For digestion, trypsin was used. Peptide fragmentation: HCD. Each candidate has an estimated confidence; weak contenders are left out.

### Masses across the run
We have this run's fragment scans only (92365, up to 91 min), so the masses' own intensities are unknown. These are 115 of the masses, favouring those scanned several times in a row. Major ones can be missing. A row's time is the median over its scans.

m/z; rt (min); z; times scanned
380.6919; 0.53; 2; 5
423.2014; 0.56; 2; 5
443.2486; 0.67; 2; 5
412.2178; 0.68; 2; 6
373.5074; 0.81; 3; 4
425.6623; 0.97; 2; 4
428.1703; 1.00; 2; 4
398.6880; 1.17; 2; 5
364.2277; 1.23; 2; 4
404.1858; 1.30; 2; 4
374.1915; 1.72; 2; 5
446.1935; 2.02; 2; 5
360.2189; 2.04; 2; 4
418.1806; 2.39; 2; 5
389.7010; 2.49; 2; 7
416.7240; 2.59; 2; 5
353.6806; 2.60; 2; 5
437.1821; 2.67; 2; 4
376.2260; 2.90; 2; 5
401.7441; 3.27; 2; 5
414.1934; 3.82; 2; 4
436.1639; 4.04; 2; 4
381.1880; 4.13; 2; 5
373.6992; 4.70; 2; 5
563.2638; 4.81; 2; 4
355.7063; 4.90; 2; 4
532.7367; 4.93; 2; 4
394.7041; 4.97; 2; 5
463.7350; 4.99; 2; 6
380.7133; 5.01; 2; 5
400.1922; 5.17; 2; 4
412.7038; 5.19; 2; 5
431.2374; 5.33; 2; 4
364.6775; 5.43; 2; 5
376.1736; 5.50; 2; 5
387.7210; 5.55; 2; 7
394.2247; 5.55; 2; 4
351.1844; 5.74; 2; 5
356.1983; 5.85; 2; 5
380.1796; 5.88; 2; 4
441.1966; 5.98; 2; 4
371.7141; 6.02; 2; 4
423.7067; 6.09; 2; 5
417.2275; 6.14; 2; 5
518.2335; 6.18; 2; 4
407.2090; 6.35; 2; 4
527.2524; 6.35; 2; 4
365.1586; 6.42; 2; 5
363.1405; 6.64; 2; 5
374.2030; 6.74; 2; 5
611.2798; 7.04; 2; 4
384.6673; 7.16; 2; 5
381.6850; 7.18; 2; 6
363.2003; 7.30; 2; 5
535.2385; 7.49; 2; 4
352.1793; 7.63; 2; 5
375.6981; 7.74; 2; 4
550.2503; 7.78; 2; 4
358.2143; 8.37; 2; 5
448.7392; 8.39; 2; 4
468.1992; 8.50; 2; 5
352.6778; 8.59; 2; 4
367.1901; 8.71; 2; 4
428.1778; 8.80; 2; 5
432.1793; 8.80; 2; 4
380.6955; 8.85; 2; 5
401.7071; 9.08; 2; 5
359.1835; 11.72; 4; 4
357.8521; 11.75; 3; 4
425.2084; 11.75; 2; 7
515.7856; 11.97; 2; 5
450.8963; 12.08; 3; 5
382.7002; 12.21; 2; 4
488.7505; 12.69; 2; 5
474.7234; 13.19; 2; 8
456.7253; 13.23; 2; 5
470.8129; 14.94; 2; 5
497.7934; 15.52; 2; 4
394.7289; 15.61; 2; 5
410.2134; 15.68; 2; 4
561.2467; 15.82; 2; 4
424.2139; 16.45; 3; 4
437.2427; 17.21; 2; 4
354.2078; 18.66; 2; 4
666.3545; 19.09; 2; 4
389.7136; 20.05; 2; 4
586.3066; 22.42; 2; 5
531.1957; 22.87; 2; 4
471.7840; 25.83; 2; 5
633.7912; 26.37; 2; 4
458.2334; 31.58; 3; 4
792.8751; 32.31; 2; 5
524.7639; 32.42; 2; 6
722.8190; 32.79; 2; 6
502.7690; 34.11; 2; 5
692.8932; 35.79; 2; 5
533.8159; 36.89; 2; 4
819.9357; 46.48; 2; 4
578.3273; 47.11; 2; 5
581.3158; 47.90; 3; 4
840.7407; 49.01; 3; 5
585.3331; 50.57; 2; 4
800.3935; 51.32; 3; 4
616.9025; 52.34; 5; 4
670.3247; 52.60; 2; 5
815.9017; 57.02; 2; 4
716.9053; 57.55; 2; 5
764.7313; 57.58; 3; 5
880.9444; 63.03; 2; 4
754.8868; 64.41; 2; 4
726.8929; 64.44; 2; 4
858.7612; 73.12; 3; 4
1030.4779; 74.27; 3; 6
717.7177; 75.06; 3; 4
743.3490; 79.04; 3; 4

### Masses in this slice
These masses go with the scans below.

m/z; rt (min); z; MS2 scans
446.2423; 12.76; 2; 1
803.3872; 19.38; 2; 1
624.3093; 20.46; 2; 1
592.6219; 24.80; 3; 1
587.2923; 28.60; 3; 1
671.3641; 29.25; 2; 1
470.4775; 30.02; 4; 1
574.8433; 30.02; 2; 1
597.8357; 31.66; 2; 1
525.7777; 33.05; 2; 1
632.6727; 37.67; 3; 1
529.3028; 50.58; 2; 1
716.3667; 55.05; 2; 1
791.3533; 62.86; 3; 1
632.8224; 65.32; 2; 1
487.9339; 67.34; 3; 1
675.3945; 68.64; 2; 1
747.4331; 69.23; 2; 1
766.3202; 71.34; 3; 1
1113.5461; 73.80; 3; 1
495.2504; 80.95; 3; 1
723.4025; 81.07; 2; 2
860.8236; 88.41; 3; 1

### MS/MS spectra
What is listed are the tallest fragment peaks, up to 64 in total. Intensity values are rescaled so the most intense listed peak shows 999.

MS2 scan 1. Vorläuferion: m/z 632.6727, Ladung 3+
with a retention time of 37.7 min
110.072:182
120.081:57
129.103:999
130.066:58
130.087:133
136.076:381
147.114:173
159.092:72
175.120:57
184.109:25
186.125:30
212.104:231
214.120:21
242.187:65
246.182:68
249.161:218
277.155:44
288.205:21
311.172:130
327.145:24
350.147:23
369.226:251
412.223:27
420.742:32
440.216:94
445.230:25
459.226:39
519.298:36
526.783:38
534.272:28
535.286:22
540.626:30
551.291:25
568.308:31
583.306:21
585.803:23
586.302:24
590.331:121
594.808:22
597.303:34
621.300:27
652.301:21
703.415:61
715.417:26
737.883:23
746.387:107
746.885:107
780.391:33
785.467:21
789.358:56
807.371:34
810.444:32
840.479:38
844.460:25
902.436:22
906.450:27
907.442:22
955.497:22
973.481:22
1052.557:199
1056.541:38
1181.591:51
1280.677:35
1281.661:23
Likeliest peptide: YLKPNVEPDHIASWVK
Assignment confidence: very strong
Ion assignments: 129.103 y1-H2O | 136.076 Y immonium | 212.104 int PN | 249.161 a2 | 1052.557 y9 | 110.072 H immonium | 147.114 y1 | 130.087 y1-NH3 | 311.172 int PNV | 590.331 y5 | 746.885 y13 2+ isotope | 746.387 y13 2+ | 440.216 int PNVE | 159.092 W immonium | 246.182 y2 | 242.187 int LK | 703.415 y6 | 1181.591 y10 | 277.155 b2 | 1056.541 b9 | 526.783 y9 2+ | 840.479 y7 | 519.298 y4 | 1280.677 y11 | 597.303 b10 2+ | 420.742 y7 2+ | 810.444 y14 2+ | 540.626 y14 3+ | 186.125 int NV-CO | 534.272 int PDHIA | 621.300 int PDHIAS | 412.223 y7-NH3 2+ | 715.417 b6 | 184.109 int PN-CO | 844.460 b7 | 350.147 int PDH | 737.883 y13-NH3 2+ | 955.497 y8 | 214.120 int NV | 652.301 int PNVEPD

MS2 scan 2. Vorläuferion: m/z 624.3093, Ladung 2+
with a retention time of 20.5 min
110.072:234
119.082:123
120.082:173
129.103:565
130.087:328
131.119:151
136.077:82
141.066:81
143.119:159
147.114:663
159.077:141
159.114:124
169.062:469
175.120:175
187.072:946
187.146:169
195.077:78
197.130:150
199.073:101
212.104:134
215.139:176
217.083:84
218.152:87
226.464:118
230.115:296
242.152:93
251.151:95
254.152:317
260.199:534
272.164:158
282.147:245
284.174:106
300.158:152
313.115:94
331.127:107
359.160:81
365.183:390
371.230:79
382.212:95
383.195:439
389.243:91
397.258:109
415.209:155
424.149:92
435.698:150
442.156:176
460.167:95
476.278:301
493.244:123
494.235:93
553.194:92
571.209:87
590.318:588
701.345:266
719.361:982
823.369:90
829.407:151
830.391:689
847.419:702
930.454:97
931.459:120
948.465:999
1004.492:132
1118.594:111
Likeliest peptide: EGLTQENSELK
Assignment confidence: very strong
Ion assignments: 948.465 y8 | 719.361 y6 | 187.072 b2 | 847.419 y7 | 830.391 y7-NH3 | 147.114 y1 | 590.318 y5 | 129.103 y1-H2O | 260.199 y2 | 169.062 b2-H2O | 383.195 b4-H2O | 130.087 y1-NH3 | 476.278 y4 | 230.115 int TQ | 701.345 y6-H2O | 282.147 b3-H2O | 215.139 int LT | 187.146 int LT-CO | 272.164 a3 | 415.209 y7-H2O 2+ | 300.158 b3 | 829.407 y7-H2O | 197.130 int LT-H2O | 159.077 a2 | 212.104 int TQ-H2O | 331.127 int ENS | 199.073 int SE-H2O | 930.454 y8-H2O | 460.167 int ENSE | 313.115 int ENS-H2O | 389.243 y3 | 217.083 int SE | 359.160 int TQE | 371.230 y3-H2O

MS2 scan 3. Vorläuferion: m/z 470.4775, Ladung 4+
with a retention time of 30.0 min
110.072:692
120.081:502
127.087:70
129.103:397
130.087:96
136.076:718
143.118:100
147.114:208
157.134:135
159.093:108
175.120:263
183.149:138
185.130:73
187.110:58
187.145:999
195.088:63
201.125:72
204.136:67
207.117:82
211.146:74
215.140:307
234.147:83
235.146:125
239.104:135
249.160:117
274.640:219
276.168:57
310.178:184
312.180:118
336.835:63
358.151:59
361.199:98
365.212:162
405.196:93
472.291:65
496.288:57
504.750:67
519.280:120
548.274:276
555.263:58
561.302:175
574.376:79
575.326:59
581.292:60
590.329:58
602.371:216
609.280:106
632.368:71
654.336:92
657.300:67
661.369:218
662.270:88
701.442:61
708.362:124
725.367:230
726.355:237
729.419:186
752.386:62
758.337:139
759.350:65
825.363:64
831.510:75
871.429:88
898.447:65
Likeliest peptide: YVHWDGIHLTDETHR
Assignment confidence: very strong
Ion assignments: 136.076 Y immonium | 110.072 H immonium | 175.120 y1 | 758.337 b6 | 235.146 a2 | 312.180 y2 | 159.093 W immonium | 871.429 y7 | 207.117 y3 2+ | 504.750 y8 2+ | 657.300 y5 | 336.835 y8 3+ | 581.292 y10-NH3 2+

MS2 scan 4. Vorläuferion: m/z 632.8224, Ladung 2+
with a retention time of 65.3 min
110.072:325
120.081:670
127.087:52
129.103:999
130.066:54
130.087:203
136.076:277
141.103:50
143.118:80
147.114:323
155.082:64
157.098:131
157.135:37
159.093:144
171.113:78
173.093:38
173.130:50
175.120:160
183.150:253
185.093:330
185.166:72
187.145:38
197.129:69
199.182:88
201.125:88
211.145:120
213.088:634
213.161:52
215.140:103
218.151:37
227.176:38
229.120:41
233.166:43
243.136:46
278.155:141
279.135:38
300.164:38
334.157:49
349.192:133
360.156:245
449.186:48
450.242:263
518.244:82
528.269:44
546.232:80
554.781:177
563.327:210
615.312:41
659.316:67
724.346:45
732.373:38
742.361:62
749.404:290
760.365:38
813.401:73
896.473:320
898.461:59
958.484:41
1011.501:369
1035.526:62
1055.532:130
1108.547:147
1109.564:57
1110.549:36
Likeliest peptide: GVPDFWLTAMK
Assignment confidence: moderate
Close rivals: GVPDFWITAMK (very weak)
Mass alone cannot separate the I and L versions.
Ion assignments for the leading candidate: 129.103 a2 | 120.081 F immonium | 213.088 int PD | 1011.501 y8 | 185.093 int PD-CO | 147.114 y1 | 896.473 y7 | 749.404 y6 | 450.242 y4 | 360.156 int PDF | 563.327 y5 | 130.087 y1-NH3 | 554.781 y9 2+ | 1108.547 y9 | 159.093 W immonium | 278.155 y2 | 349.192 y3 | 157.098 b2 | 215.140 int LT | 197.129 int VP | 155.082 int TA-H2O | 334.157 int FW | 449.186 int DFW | 732.373 y6-NH3 | 760.365 int PDFWLT | 173.093 int TA | 187.145 int LT-CO

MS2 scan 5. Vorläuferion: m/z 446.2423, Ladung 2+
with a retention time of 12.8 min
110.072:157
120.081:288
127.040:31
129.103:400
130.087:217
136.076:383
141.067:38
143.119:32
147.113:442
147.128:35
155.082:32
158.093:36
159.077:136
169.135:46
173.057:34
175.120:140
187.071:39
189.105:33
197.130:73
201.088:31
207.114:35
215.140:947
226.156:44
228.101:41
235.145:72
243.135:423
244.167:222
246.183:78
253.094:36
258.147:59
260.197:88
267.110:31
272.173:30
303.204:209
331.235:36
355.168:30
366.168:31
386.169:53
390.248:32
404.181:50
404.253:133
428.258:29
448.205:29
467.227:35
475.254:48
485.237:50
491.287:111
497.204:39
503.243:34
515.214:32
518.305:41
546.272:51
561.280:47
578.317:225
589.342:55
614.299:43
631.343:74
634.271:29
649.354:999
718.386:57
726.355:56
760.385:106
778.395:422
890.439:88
Likeliest peptide: LEASSTGVK
Assignment confidence: very strong
Ion assignments: 649.354 y7 | 215.140 a2 | 147.113 y1 | 243.135 b2 | 778.395 y8 | 129.103 y1-H2O | 578.317 y6 | 130.087 y1-NH3 | 303.204 y3 | 159.077 int AS | 404.253 y4 | 491.287 y5 | 760.385 y8-H2O | 246.183 y2 | 631.343 y7-H2O | 258.147 int TGV | 141.067 int AS-H2O | 201.088 int EA
Further peaks fit a co-eluting peptide: DAYVGDEAQSKR (3+), giving 175.120 y1 | 187.071 b2 | 390.248 y3 | 518.305 y4 | 589.342 y5 | 718.386 y6 | 890.439 y8

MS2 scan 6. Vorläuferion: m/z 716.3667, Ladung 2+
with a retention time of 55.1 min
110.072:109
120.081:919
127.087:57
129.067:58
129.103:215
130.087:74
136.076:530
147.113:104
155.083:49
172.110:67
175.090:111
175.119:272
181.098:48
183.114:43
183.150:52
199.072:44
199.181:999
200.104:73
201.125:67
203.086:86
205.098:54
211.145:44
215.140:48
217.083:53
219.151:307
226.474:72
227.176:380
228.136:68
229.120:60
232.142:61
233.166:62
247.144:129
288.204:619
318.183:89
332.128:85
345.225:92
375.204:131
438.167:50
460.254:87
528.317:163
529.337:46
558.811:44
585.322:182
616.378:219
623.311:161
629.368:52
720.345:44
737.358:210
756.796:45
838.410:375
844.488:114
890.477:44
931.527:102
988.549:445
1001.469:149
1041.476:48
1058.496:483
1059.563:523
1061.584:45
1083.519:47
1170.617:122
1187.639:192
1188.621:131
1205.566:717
Likeliest peptide: LIFGYTNYGDLR
Assignment confidence: moderate
Close rivals: LLFGYTNYGDLR (very weak)
Mass alone cannot separate the I and L versions.
Ion assignments for the leading candidate: 199.181 a2 | 120.081 F immonium | 1205.566 y10 | 288.204 y2 | 136.076 Y immonium | 1058.496 y9 | 227.176 b2 | 838.410 y7 | 175.119 y1 | 737.358 y6 | 623.311 y5 | 1001.469 y8 | 318.183 int IFG | 460.254 y4 | 201.125 int DL-CO | 229.120 int DL | 205.098 int FG | 1041.476 y9-NH3 | 720.345 y6-NH3

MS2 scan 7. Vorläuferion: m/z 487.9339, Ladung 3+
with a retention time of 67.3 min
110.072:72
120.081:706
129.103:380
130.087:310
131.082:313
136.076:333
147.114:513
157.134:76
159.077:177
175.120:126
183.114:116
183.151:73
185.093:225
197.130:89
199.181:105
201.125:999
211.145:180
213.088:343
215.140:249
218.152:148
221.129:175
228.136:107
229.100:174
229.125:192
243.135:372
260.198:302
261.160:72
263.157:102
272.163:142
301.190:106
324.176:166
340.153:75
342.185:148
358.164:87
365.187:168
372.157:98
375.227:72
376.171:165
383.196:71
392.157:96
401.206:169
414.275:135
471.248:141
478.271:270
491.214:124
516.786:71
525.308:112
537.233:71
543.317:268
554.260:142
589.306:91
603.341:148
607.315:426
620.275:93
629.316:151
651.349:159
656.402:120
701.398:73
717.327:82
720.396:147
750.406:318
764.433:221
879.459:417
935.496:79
Likeliest peptide: SALELDLLELM[Oxidation]AK
Assignment confidence: very strong
Ion assignments: 201.125 y2-NH3 | 147.114 y1 | 607.315 y5 | 129.103 y1-H2O | 131.082 a2 | 130.087 y1-NH3 | 478.271 y4 | 543.317 y5-CH4SO | 159.077 b2 | 401.206 b4 | 365.187 y3 | 629.316 b6 | 218.152 y2 | 720.396 y6 | 272.163 b3 | 471.248 int LELD | 414.275 y4-CH4SO | 656.402 y6-CH4SO | 301.190 y3-CH4SO | 589.306 y5-H2O | 358.164 int ELD | 340.153 int ELD-H2O | 383.196 b4-H2O

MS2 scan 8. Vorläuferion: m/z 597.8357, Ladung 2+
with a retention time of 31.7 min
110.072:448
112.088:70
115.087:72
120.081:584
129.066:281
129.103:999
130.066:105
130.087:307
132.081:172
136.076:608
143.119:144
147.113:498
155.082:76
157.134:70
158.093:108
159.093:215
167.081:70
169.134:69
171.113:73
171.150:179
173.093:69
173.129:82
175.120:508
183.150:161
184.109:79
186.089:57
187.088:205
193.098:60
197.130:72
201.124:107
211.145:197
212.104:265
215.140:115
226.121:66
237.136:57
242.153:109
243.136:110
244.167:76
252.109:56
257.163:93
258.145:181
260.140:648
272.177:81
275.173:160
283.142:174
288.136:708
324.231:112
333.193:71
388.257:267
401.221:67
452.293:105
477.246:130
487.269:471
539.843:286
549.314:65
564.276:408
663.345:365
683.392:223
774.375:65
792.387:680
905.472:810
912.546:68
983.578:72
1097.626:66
Likeliest peptide: PNATKPVPGWK
Assignment confidence: very strong
Ion assignments: 129.103 y1-H2O | 147.113 y1 | 487.269 y4 | 130.087 y1-NH3 | 212.104 b2 | 683.392 y6 | 159.093 W immonium | 283.142 b3 | 184.109 a2 | 983.578 y9 | 333.193 y2 | 912.546 y8 | 1097.626 y10 | 549.314 y10 2+

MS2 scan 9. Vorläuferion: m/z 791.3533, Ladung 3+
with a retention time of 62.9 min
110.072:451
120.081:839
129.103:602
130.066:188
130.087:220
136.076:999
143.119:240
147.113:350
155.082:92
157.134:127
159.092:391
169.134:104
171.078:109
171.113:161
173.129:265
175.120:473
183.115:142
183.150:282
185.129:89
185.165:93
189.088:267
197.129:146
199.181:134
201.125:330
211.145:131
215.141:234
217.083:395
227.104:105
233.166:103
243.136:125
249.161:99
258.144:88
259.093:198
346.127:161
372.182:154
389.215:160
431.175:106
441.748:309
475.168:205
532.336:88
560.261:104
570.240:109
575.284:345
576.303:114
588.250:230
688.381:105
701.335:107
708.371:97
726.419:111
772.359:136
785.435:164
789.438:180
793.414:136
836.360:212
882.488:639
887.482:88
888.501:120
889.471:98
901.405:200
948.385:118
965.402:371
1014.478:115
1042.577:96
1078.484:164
Likeliest peptide: SEEELISLDDYIENM[Oxidation]GENQK
Assignment confidence: very strong
Ion assignments: 136.076 Y immonium | 129.103 y1-H2O | 217.083 b2 | 965.402 y8 | 147.113 y1 | 575.284 y5 | 189.088 a2 | 588.250 b5 | 130.087 y1-NH3 | 836.360 y7 | 475.168 b4 | 901.405 y8-CH4SO | 1078.484 y9 | 346.127 b3 | 389.215 y3 | 772.359 y7-CH4SO | 948.385 y8-NH3 | 570.240 b5-H2O | 701.335 b6 | 431.175 int SLDD | 560.261 a5 | 258.144 y2-NH3

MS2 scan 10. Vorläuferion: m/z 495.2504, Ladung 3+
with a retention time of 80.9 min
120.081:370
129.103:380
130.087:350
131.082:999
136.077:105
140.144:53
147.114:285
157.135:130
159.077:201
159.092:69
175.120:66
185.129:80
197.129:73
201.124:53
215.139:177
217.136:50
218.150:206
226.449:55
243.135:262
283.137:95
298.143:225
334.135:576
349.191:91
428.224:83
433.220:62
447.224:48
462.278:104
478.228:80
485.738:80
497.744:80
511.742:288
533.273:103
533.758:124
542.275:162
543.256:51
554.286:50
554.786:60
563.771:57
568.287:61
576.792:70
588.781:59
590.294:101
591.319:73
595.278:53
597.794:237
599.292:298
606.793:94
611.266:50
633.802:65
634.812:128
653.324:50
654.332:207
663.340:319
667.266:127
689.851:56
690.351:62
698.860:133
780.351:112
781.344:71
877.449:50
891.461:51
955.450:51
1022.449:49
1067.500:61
Compared with scan 7, the neutral mass is about 21.95 Da heavier. Shared peaks include scan 7's b2, y1 and y2.
Likeliest peptide: SALELDLLELMAK and a calcium ion in place of two protons (+37.947 Da), position not fixed by the fragments
Assignment confidence: strong
Ion assignments: 131.082 a2 | 129.103 y1-H2O | 130.087 y1-NH3 | 663.340 y11 2+ | 147.114 y1 | 243.135 int LE | 597.794 y10-H2O 2+ | 654.332 y11-H2O 2+ | 218.150 y2 | 159.077 b2 | 215.139 int LE-CO | 542.275 y9 2+ | 698.860 y12 2+ | 157.135 int AL-CO | 667.266 b6 | 533.758 y9-NH3 2+ | 780.351 b7 | 462.278 y4 | 533.273 y9-H2O 2+ | 606.793 y10 2+ | 349.191 y3 | 185.129 int AL | 485.738 y8 2+ | 591.319 y5 | 690.351 y12-NH3 2+ | 689.851 y12-H2O 2+ | 201.124 y2-NH3

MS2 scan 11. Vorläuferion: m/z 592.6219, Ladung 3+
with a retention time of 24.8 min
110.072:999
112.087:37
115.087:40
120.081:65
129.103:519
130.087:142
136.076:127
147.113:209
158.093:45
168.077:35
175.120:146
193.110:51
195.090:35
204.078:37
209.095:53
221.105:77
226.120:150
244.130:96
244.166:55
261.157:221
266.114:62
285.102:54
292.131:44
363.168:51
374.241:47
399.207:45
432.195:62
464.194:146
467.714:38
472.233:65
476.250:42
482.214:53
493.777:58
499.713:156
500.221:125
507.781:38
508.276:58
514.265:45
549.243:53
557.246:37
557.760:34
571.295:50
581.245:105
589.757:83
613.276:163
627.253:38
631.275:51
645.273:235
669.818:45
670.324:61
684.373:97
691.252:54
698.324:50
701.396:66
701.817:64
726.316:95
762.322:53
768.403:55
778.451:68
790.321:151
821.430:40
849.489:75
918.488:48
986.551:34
Likeliest peptide: HM[Oxidation]EGYGVHAYQLINK
Assignment confidence: very strong
Ion assignments: 110.072 H immonium | 129.103 y1-H2O | 645.273 b11 2+ | 261.157 y2 | 147.113 y1 | 499.713 b9 2+ | 790.321 b7 | 464.194 b8 2+ | 130.087 y1-NH3 | 136.076 Y immonium | 581.245 b10 2+ | 244.130 y2-NH3 | 221.105 b2-CH4SO | 849.489 y7 | 778.451 y6 | 701.817 b12 2+ | 493.777 y8 2+ | 244.166 y4 2+ | 285.102 b2 | 691.252 b6 | 762.322 a7 | 363.168 int AYQ | 571.295 parent-CH4SO 3+ | 374.241 y3 | 292.131 int YQ | 476.250 int AYQL | 627.253 b6-CH4SO | 986.551 y8

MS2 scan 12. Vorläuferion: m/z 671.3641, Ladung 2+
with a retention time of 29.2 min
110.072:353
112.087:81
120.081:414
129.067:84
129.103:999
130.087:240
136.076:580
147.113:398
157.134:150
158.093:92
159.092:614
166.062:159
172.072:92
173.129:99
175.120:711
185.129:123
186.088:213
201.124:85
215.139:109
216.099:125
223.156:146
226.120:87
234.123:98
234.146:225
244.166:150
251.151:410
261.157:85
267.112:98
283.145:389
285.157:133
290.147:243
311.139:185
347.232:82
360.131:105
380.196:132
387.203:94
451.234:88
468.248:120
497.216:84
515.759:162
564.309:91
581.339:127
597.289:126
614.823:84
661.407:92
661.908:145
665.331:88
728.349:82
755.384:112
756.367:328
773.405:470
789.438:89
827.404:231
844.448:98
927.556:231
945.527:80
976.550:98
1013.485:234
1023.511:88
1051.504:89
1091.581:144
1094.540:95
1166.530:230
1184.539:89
Likeliest peptide: LHEALITAMTNK
Assignment confidence: very strong
Ion assignments: 129.103 y1-H2O | 251.151 b2 | 147.113 y1 | 110.072 H immonium | 130.087 y1-NH3 | 223.156 a2 | 1091.581 y10 | 380.196 b3 | 665.331 y6 | 451.234 b4 | 261.157 y2 | 614.823 y11 2+

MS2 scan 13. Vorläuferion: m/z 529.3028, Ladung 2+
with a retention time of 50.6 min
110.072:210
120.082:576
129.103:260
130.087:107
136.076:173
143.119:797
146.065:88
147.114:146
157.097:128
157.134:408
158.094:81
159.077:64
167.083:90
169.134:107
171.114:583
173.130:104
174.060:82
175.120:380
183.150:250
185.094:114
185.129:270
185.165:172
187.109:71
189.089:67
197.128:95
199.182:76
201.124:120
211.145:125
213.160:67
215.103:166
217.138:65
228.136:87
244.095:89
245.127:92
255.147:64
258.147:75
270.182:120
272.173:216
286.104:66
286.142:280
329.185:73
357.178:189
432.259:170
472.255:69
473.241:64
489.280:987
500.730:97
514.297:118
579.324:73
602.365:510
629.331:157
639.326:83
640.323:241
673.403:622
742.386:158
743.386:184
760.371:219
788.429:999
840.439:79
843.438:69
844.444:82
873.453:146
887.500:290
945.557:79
Likeliest peptide: GLVDAIGGLSR
Assignment confidence: very strong
Ion assignments: 788.429 y8 | 489.280 y5 | 143.119 a2 | 673.403 y7 | 171.114 b2 | 602.365 y6 | 157.134 int AI-CO | 175.120 y1 | 887.500 y9 | 286.142 int VDA | 185.129 int AI | 357.178 int DAIG | 185.165 int LV-CO | 432.259 y4 | 215.103 int VD | 270.182 b3 | 201.124 int LS | 173.130 int LS-CO | 245.127 y2-NH3 | 228.136 int IGG | 158.094 y1-NH3 | 258.147 int GLS | 187.109 int VD-CO | 472.255 y5-NH3 | 213.160 int LV

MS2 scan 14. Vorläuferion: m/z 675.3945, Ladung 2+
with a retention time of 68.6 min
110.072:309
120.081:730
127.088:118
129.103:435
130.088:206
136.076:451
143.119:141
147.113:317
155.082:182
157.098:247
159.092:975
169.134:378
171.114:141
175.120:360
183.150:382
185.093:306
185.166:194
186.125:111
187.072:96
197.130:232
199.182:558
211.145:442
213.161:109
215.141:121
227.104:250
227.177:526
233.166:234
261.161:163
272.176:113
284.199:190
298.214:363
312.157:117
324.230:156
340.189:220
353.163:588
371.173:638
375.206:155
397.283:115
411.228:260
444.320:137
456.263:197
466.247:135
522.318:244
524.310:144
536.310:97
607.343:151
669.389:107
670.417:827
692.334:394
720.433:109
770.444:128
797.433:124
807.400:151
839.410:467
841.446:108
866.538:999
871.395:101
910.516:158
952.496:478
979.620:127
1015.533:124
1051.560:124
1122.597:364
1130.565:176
Likeliest peptide: PSWLPVPEIALK
Assignment confidence: very strong
Ion assignments: 866.538 y8 | 159.092 W immonium | 670.417 y6 | 371.173 b3 | 353.163 b3-H2O | 129.103 y1-H2O | 298.214 int IAL | 147.113 y1 | 185.093 b2 | 411.228 int PEIA | 157.098 a2 | 340.189 int PEI | 130.088 y1-NH3 | 607.343 int PVPEIA | 524.310 int PEIAL | 444.320 y4 | 466.247 b4-H2O | 979.620 y9 | 536.310 int PVPEI

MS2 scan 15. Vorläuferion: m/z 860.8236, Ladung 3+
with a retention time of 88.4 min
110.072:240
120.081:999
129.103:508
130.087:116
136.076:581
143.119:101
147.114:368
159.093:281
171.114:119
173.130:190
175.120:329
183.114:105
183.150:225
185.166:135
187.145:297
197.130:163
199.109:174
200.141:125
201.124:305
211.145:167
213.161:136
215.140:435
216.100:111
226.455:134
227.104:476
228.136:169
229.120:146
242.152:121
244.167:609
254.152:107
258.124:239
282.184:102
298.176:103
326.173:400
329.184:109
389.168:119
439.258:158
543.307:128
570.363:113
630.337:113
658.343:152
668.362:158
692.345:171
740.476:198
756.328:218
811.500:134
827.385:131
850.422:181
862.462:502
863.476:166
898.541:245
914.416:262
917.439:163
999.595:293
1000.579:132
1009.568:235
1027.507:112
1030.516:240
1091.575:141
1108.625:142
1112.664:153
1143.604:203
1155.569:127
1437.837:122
Likeliest peptide: WAMLGVAGMLLPEVLTSAGLLNVPK
Assignment confidence: strong
Ion assignments: 244.167 y2 | 129.103 y1-H2O | 326.173 int PEV | 147.114 y1 | 999.595 y10 | 159.093 W immonium | 898.541 y9 | 1030.516 b10 | 258.124 b2 | 1143.604 b11 | 740.476 y7 | 228.136 int GVA | 917.439 b9 | 439.258 int LPEV | 1112.664 y11 | 658.343 b6 | 811.500 y8 | 1437.837 y14 | 242.152 int AGL | 389.168 b3 | 130.087 y1-NH3 | 570.363 y5 | 216.100 int SAG | 329.184 int SAGL

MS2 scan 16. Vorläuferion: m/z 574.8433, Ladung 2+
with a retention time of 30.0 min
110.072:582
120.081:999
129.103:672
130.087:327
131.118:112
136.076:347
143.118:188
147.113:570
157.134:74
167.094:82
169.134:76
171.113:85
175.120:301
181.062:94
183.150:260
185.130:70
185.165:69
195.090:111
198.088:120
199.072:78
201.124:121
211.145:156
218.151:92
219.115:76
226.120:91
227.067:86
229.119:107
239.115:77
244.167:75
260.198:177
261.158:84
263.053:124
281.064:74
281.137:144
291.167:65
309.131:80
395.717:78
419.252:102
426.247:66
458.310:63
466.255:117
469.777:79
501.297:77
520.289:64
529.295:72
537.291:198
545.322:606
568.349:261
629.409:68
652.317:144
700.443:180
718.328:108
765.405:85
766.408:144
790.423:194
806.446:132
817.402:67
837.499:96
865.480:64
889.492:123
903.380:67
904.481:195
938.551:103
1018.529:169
Likeliest peptide: PLTHAVGNVLK
Assignment confidence: very strong
Ion assignments: 129.103 y1-H2O | 110.072 H immonium | 147.113 y1 | 130.087 y1-NH3 | 183.150 a2 | 790.423 b8 | 700.443 y7 | 260.198 y2 | 211.145 b2 | 889.492 b9 | 938.551 y9 | 419.252 y8 2+ | 837.499 y8 | 469.777 y9 2+ | 395.717 b8 2+ | 520.289 b5

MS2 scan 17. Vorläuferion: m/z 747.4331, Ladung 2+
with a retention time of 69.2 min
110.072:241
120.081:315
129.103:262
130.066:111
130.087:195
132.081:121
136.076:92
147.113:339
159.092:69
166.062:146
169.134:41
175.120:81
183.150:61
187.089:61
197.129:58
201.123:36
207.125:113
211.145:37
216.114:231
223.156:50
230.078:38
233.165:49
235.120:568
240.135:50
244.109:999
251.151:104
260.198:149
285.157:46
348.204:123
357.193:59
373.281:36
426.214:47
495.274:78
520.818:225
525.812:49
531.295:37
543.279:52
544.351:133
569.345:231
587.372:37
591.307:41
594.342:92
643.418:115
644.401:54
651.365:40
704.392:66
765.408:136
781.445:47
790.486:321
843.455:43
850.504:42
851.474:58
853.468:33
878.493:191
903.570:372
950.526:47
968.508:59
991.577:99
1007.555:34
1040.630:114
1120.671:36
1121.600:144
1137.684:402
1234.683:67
Likeliest peptide: GWLPHLFVGNLLK
Assignment confidence: very strong
Ion assignments: 244.109 b2 | 235.120 int PH | 1137.684 y10 | 903.570 y8 | 147.113 y1 | 790.486 y7 | 120.081 F immonium | 129.103 y1-H2O | 110.072 H immonium | 216.114 a2 | 569.345 y10 2+ | 520.818 y9 2+ | 130.087 y1-NH3 | 260.198 y2 | 1121.600 b10 | 544.351 y5 | 348.204 int LPH | 643.418 y6 | 1040.630 y9 | 207.125 int PH-CO | 251.151 int HL | 594.342 int PHLFV | 495.274 b9-H2O 2+ | 159.092 W immonium | 1234.683 b11 | 704.392 b6 | 183.150 int LP-CO | 357.193 b3 | 223.156 int HL-CO | 950.526 b8 | 285.157 int GNL | 591.307 b5 | 651.365 int PHLFVG | 211.145 int LP | 373.281 y3 | 1007.555 b9

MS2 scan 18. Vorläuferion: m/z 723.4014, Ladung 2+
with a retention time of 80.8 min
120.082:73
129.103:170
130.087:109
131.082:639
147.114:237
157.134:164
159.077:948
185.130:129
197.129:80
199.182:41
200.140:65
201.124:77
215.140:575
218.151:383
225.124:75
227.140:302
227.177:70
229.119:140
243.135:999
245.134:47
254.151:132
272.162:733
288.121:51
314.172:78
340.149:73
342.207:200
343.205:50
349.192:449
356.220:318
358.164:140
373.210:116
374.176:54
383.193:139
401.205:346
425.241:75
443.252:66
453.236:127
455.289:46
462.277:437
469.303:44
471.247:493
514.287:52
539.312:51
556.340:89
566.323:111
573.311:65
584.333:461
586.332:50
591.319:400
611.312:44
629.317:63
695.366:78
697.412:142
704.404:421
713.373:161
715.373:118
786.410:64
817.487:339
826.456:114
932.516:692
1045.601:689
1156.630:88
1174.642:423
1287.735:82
Compared with scan 7, the neutral mass is about 15.99 Da lighter. Recurring here: scan 7's b2, b3, b4, b6, y1 and y2. Moved by the same mass: that scan's y3 to 349.192, y4 to 462.277, y5 to 591.319, y6 to 704.404.
Likeliest peptide: SALELDLLELMAK
Assignment confidence: very strong
Ion assignments: 243.135 int LE | 159.077 b2 | 272.162 b3 | 932.516 y8 | 1045.601 y9 | 131.082 a2 | 215.140 int LE-CO | 471.247 int LELD | 349.192 y3 | 462.277 y4 | 1174.642 y10 | 704.404 y6 | 591.319 y5 | 218.151 y2 | 401.205 b4 | 817.487 y7 | 356.220 int LEL | 147.114 y1 | 342.207 int LDL | 129.103 y1-H2O | 157.134 int AL-CO | 358.164 int ELD | 229.119 int LD | 383.193 b4-H2O | 254.151 b3-H2O | 185.130 int AL | 373.210 a4 | 130.087 y1-NH3 | 1156.630 y10-H2O | 1287.735 y11 | 314.172 int ALE | 201.124 y2-NH3 | 225.124 int LE-H2O | 227.177 int LL | 573.311 y5-H2O | 200.140 y2-H2O | 629.317 b6 | 374.176 int ELM | 514.287 b5 | 245.134 int LM | 455.289 int LDLL | 611.312 b6-H2O | 469.303 int LLEL | 199.182 int LL-CO

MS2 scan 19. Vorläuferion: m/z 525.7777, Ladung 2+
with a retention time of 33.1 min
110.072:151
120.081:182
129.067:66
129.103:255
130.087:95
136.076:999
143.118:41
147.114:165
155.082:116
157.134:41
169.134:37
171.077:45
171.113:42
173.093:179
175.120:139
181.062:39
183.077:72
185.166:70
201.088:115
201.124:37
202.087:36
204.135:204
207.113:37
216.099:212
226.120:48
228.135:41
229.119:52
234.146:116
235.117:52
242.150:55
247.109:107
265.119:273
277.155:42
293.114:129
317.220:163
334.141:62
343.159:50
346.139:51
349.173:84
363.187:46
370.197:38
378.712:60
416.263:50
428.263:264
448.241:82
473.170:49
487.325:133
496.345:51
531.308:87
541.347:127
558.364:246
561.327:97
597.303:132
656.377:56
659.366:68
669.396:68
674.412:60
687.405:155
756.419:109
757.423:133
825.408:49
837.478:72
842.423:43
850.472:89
Likeliest peptide: EAYEAGLLGK
Assignment confidence: very strong
Ion assignments: 136.076 Y immonium | 129.103 y1-H2O | 558.364 y6 | 204.135 y2 | 173.093 a2 | 147.114 y1 | 317.220 y3 | 687.405 y7 | 487.325 y5 | 201.088 b2 | 130.087 y1-NH3 | 850.472 y8 | 183.077 b2-H2O | 669.396 y7-H2O | 242.150 int AGL | 346.139 b3-H2O

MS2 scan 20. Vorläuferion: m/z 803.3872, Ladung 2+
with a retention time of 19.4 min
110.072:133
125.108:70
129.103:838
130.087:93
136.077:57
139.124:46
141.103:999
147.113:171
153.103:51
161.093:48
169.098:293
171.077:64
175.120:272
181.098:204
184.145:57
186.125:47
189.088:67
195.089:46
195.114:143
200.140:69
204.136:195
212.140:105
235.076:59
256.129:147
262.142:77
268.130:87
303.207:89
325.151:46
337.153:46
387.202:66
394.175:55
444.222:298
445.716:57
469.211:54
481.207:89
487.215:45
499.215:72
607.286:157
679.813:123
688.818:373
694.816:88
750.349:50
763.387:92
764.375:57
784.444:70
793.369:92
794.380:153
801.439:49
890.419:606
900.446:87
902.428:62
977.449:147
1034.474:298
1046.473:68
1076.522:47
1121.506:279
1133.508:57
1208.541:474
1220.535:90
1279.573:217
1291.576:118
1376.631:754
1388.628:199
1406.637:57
Likeliest peptide: AKPTSSGSPWYGPDR
Assignment confidence: very strong
Ion assignments: 890.419 y7 | 1208.541 y11 | 1034.474 y9 | 444.222 y4 | 1121.506 y10 | 175.120 y1 | 1388.628 y13-H2O | 607.286 y5 | 794.380 parent-H2O 2+ | 977.449 y8 | 1291.576 y12-H2O | 793.369 y6 | 694.816 y13-H2O 2+ | 200.140 b2 | 387.202 y3 | 445.716 y7 2+ | 136.077 Y immonium | 1406.637 y13

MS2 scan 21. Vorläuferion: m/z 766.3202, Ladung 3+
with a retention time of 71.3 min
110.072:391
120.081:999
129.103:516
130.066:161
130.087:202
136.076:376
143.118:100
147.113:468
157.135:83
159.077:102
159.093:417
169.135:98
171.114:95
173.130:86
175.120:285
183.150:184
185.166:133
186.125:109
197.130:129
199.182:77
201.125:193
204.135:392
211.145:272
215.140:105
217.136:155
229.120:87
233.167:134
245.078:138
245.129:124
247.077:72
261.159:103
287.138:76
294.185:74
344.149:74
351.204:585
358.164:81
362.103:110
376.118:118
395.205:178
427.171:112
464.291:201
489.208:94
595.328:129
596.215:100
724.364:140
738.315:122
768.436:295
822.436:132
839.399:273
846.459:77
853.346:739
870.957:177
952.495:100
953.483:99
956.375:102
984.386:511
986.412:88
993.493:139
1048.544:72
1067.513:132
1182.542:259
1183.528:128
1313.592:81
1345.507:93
Likeliest peptide: SAVHGGNDDMMDDLDEMIFGK
Assignment confidence: very strong
Ion assignments: 120.081 F immonium | 853.346 b9 | 351.204 y3 | 129.103 y1-H2O | 984.386 b10 | 147.113 y1 | 204.135 y2 | 110.072 H immonium | 839.399 y7 | 1182.542 y10 | 130.087 y1-NH3 | 464.291 y4 | 201.125 int DL-CO | 395.205 b4 | 724.364 y6 | 245.078 int DE | 233.167 int IF-CO | 1067.513 y9 | 595.328 y5 | 738.315 b8 | 376.118 int DEM | 362.103 int DDM | 186.125 y2-H2O | 261.159 int IF | 159.077 b2 | 143.118 int AV-CO | 952.495 y8 | 171.114 int AV | 229.120 int DL | 1313.592 y11 | 358.164 int LDE | 344.149 int DDL | 247.077 int DM

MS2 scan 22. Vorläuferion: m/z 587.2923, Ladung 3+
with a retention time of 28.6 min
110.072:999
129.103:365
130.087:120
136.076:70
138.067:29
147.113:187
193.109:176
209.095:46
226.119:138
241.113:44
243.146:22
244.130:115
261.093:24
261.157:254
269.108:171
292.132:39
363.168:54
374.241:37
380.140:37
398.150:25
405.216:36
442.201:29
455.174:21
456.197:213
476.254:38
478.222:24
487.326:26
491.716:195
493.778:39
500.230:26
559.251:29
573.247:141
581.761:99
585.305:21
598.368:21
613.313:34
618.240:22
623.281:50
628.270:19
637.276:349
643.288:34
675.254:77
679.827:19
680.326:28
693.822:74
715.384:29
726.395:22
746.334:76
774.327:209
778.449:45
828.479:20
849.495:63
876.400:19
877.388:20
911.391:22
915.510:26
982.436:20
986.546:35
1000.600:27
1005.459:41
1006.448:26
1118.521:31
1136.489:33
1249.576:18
Against scan 11, this peptide measures about 15.99 Da lighter. Recurring here: that scan's y1, y2, y3, y6, y7, y8 and y8 2+. Moved by the same mass, divided by the ion's charge: scan 11's b2 to 269.108, b6 to 675.254, b7 to 774.327, b8 2+ to 456.197, b9 2+ to 491.716.
Likeliest peptide: HMEGYGVHAYQLINK
Assignment confidence: very strong
Ion assignments: 110.072 H immonium | 129.103 y1-H2O | 637.276 b11 2+ | 261.157 y2 | 456.197 b8 2+ | 774.327 b7 | 491.716 b9 2+ | 147.113 y1 | 269.108 b2 | 573.247 b10 2+ | 130.087 y1-NH3 | 244.130 y2-NH3 | 675.254 b6 | 746.334 a7 | 693.822 b12 2+ | 136.076 Y immonium | 849.495 y7 | 363.168 int AYQ | 778.449 y6 | 241.113 a2 | 493.778 y8 2+ | 292.132 int YQ | 476.254 int AYQL | 374.241 y3 | 380.140 b3-H2O | 405.216 int YQL | 986.546 y8 | 500.230 int HAYQ | 487.326 y4 | 398.150 b3 | 261.093 int ME | 618.240 b5 | 911.391 b8 | 243.146 y2-H2O | 455.174 b4 | 628.270 b11-H2O 2+

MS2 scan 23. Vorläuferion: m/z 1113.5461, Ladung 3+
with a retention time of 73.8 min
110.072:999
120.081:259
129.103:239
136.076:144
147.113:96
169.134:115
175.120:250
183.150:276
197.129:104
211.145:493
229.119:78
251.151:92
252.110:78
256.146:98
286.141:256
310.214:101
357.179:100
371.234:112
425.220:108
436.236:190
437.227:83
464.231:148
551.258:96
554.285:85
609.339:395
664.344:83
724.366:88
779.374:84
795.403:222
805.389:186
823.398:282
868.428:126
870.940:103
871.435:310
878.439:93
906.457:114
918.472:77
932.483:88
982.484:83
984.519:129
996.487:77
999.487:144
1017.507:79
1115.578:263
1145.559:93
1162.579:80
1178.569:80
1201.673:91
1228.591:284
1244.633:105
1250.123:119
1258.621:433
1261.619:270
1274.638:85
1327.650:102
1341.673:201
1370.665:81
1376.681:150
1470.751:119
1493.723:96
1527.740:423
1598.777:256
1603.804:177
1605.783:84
Likeliest peptide: LDGLAESHPIEVDINHAGEIDEIFDAISYR
Assignment confidence: very strong
Ion assignments: 110.072 H immonium | 211.145 int PI | 1258.621 y22 2+ | 1527.740 y13 | 609.339 y5 | 871.435 y7 | 1228.591 y10 | 823.398 b8 | 183.150 int PI-CO | 120.081 F immonium | 286.141 b3 | 1598.777 y14 | 175.120 y1 | 795.403 a8 | 1341.673 y11 | 436.236 int INHA | 805.389 b8-H2O | 1603.804 b15 | 1376.681 b13 | 999.487 b19 2+ | 136.076 Y immonium | 984.519 y8 | 868.428 y15 2+ | 1250.123 y22-NH3 2+ | 906.457 b17 2+ | 425.220 y3 | 870.940 b16 2+ | 357.179 int DGLA | 724.366 y6 | 554.285 int PIEVD | 1370.665 y24 2+ | 1162.579 b11 | 252.110 int NH | 229.119 b2

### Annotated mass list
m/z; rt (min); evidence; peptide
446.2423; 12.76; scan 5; LEASSTGVK
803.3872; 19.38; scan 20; AKPTSSGSPWYGPDR
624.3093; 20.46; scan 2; EGLTQENSELK
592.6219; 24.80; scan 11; HM[Oxidation]EGYGVHAYQLINK
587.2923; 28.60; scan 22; HMEGYGVHAYQLINK
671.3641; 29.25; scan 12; LHEALITAMTNK
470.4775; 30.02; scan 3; YVHWDGIHLTDETHR
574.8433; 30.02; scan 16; PLTHAVGNVLK
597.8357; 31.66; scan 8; PNATKPVPGWK
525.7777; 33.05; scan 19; EAYEAGLLGK
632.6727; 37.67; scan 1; YLKPNVEPDHIASWVK
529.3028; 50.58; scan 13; GLVDAIGGLSR
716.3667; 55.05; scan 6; LIFGYTNYGDLR (I or L uncertain)
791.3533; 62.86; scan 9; SEEELISLDDYIENM[Oxidation]GENQK
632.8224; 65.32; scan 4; GVPDFWLTAMK (I or L uncertain)
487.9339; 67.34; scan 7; SALELDLLELM[Oxidation]AK
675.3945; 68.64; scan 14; PSWLPVPEIALK
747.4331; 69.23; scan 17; GWLPHLFVGNLLK
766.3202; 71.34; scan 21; SAVHGGNDDMMDDLDEMIFGK
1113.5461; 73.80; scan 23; LDGLAESHPIEVDINHAGEIDEIFDAISYR
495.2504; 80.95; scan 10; SALELDLLELMAK plus a calcium ion in place of two protons (+37.947 Da), site not determined
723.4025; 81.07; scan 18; SALELDLLELMAK
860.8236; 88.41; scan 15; WAMLGVAGMLLPEVLTSAGLLNVPK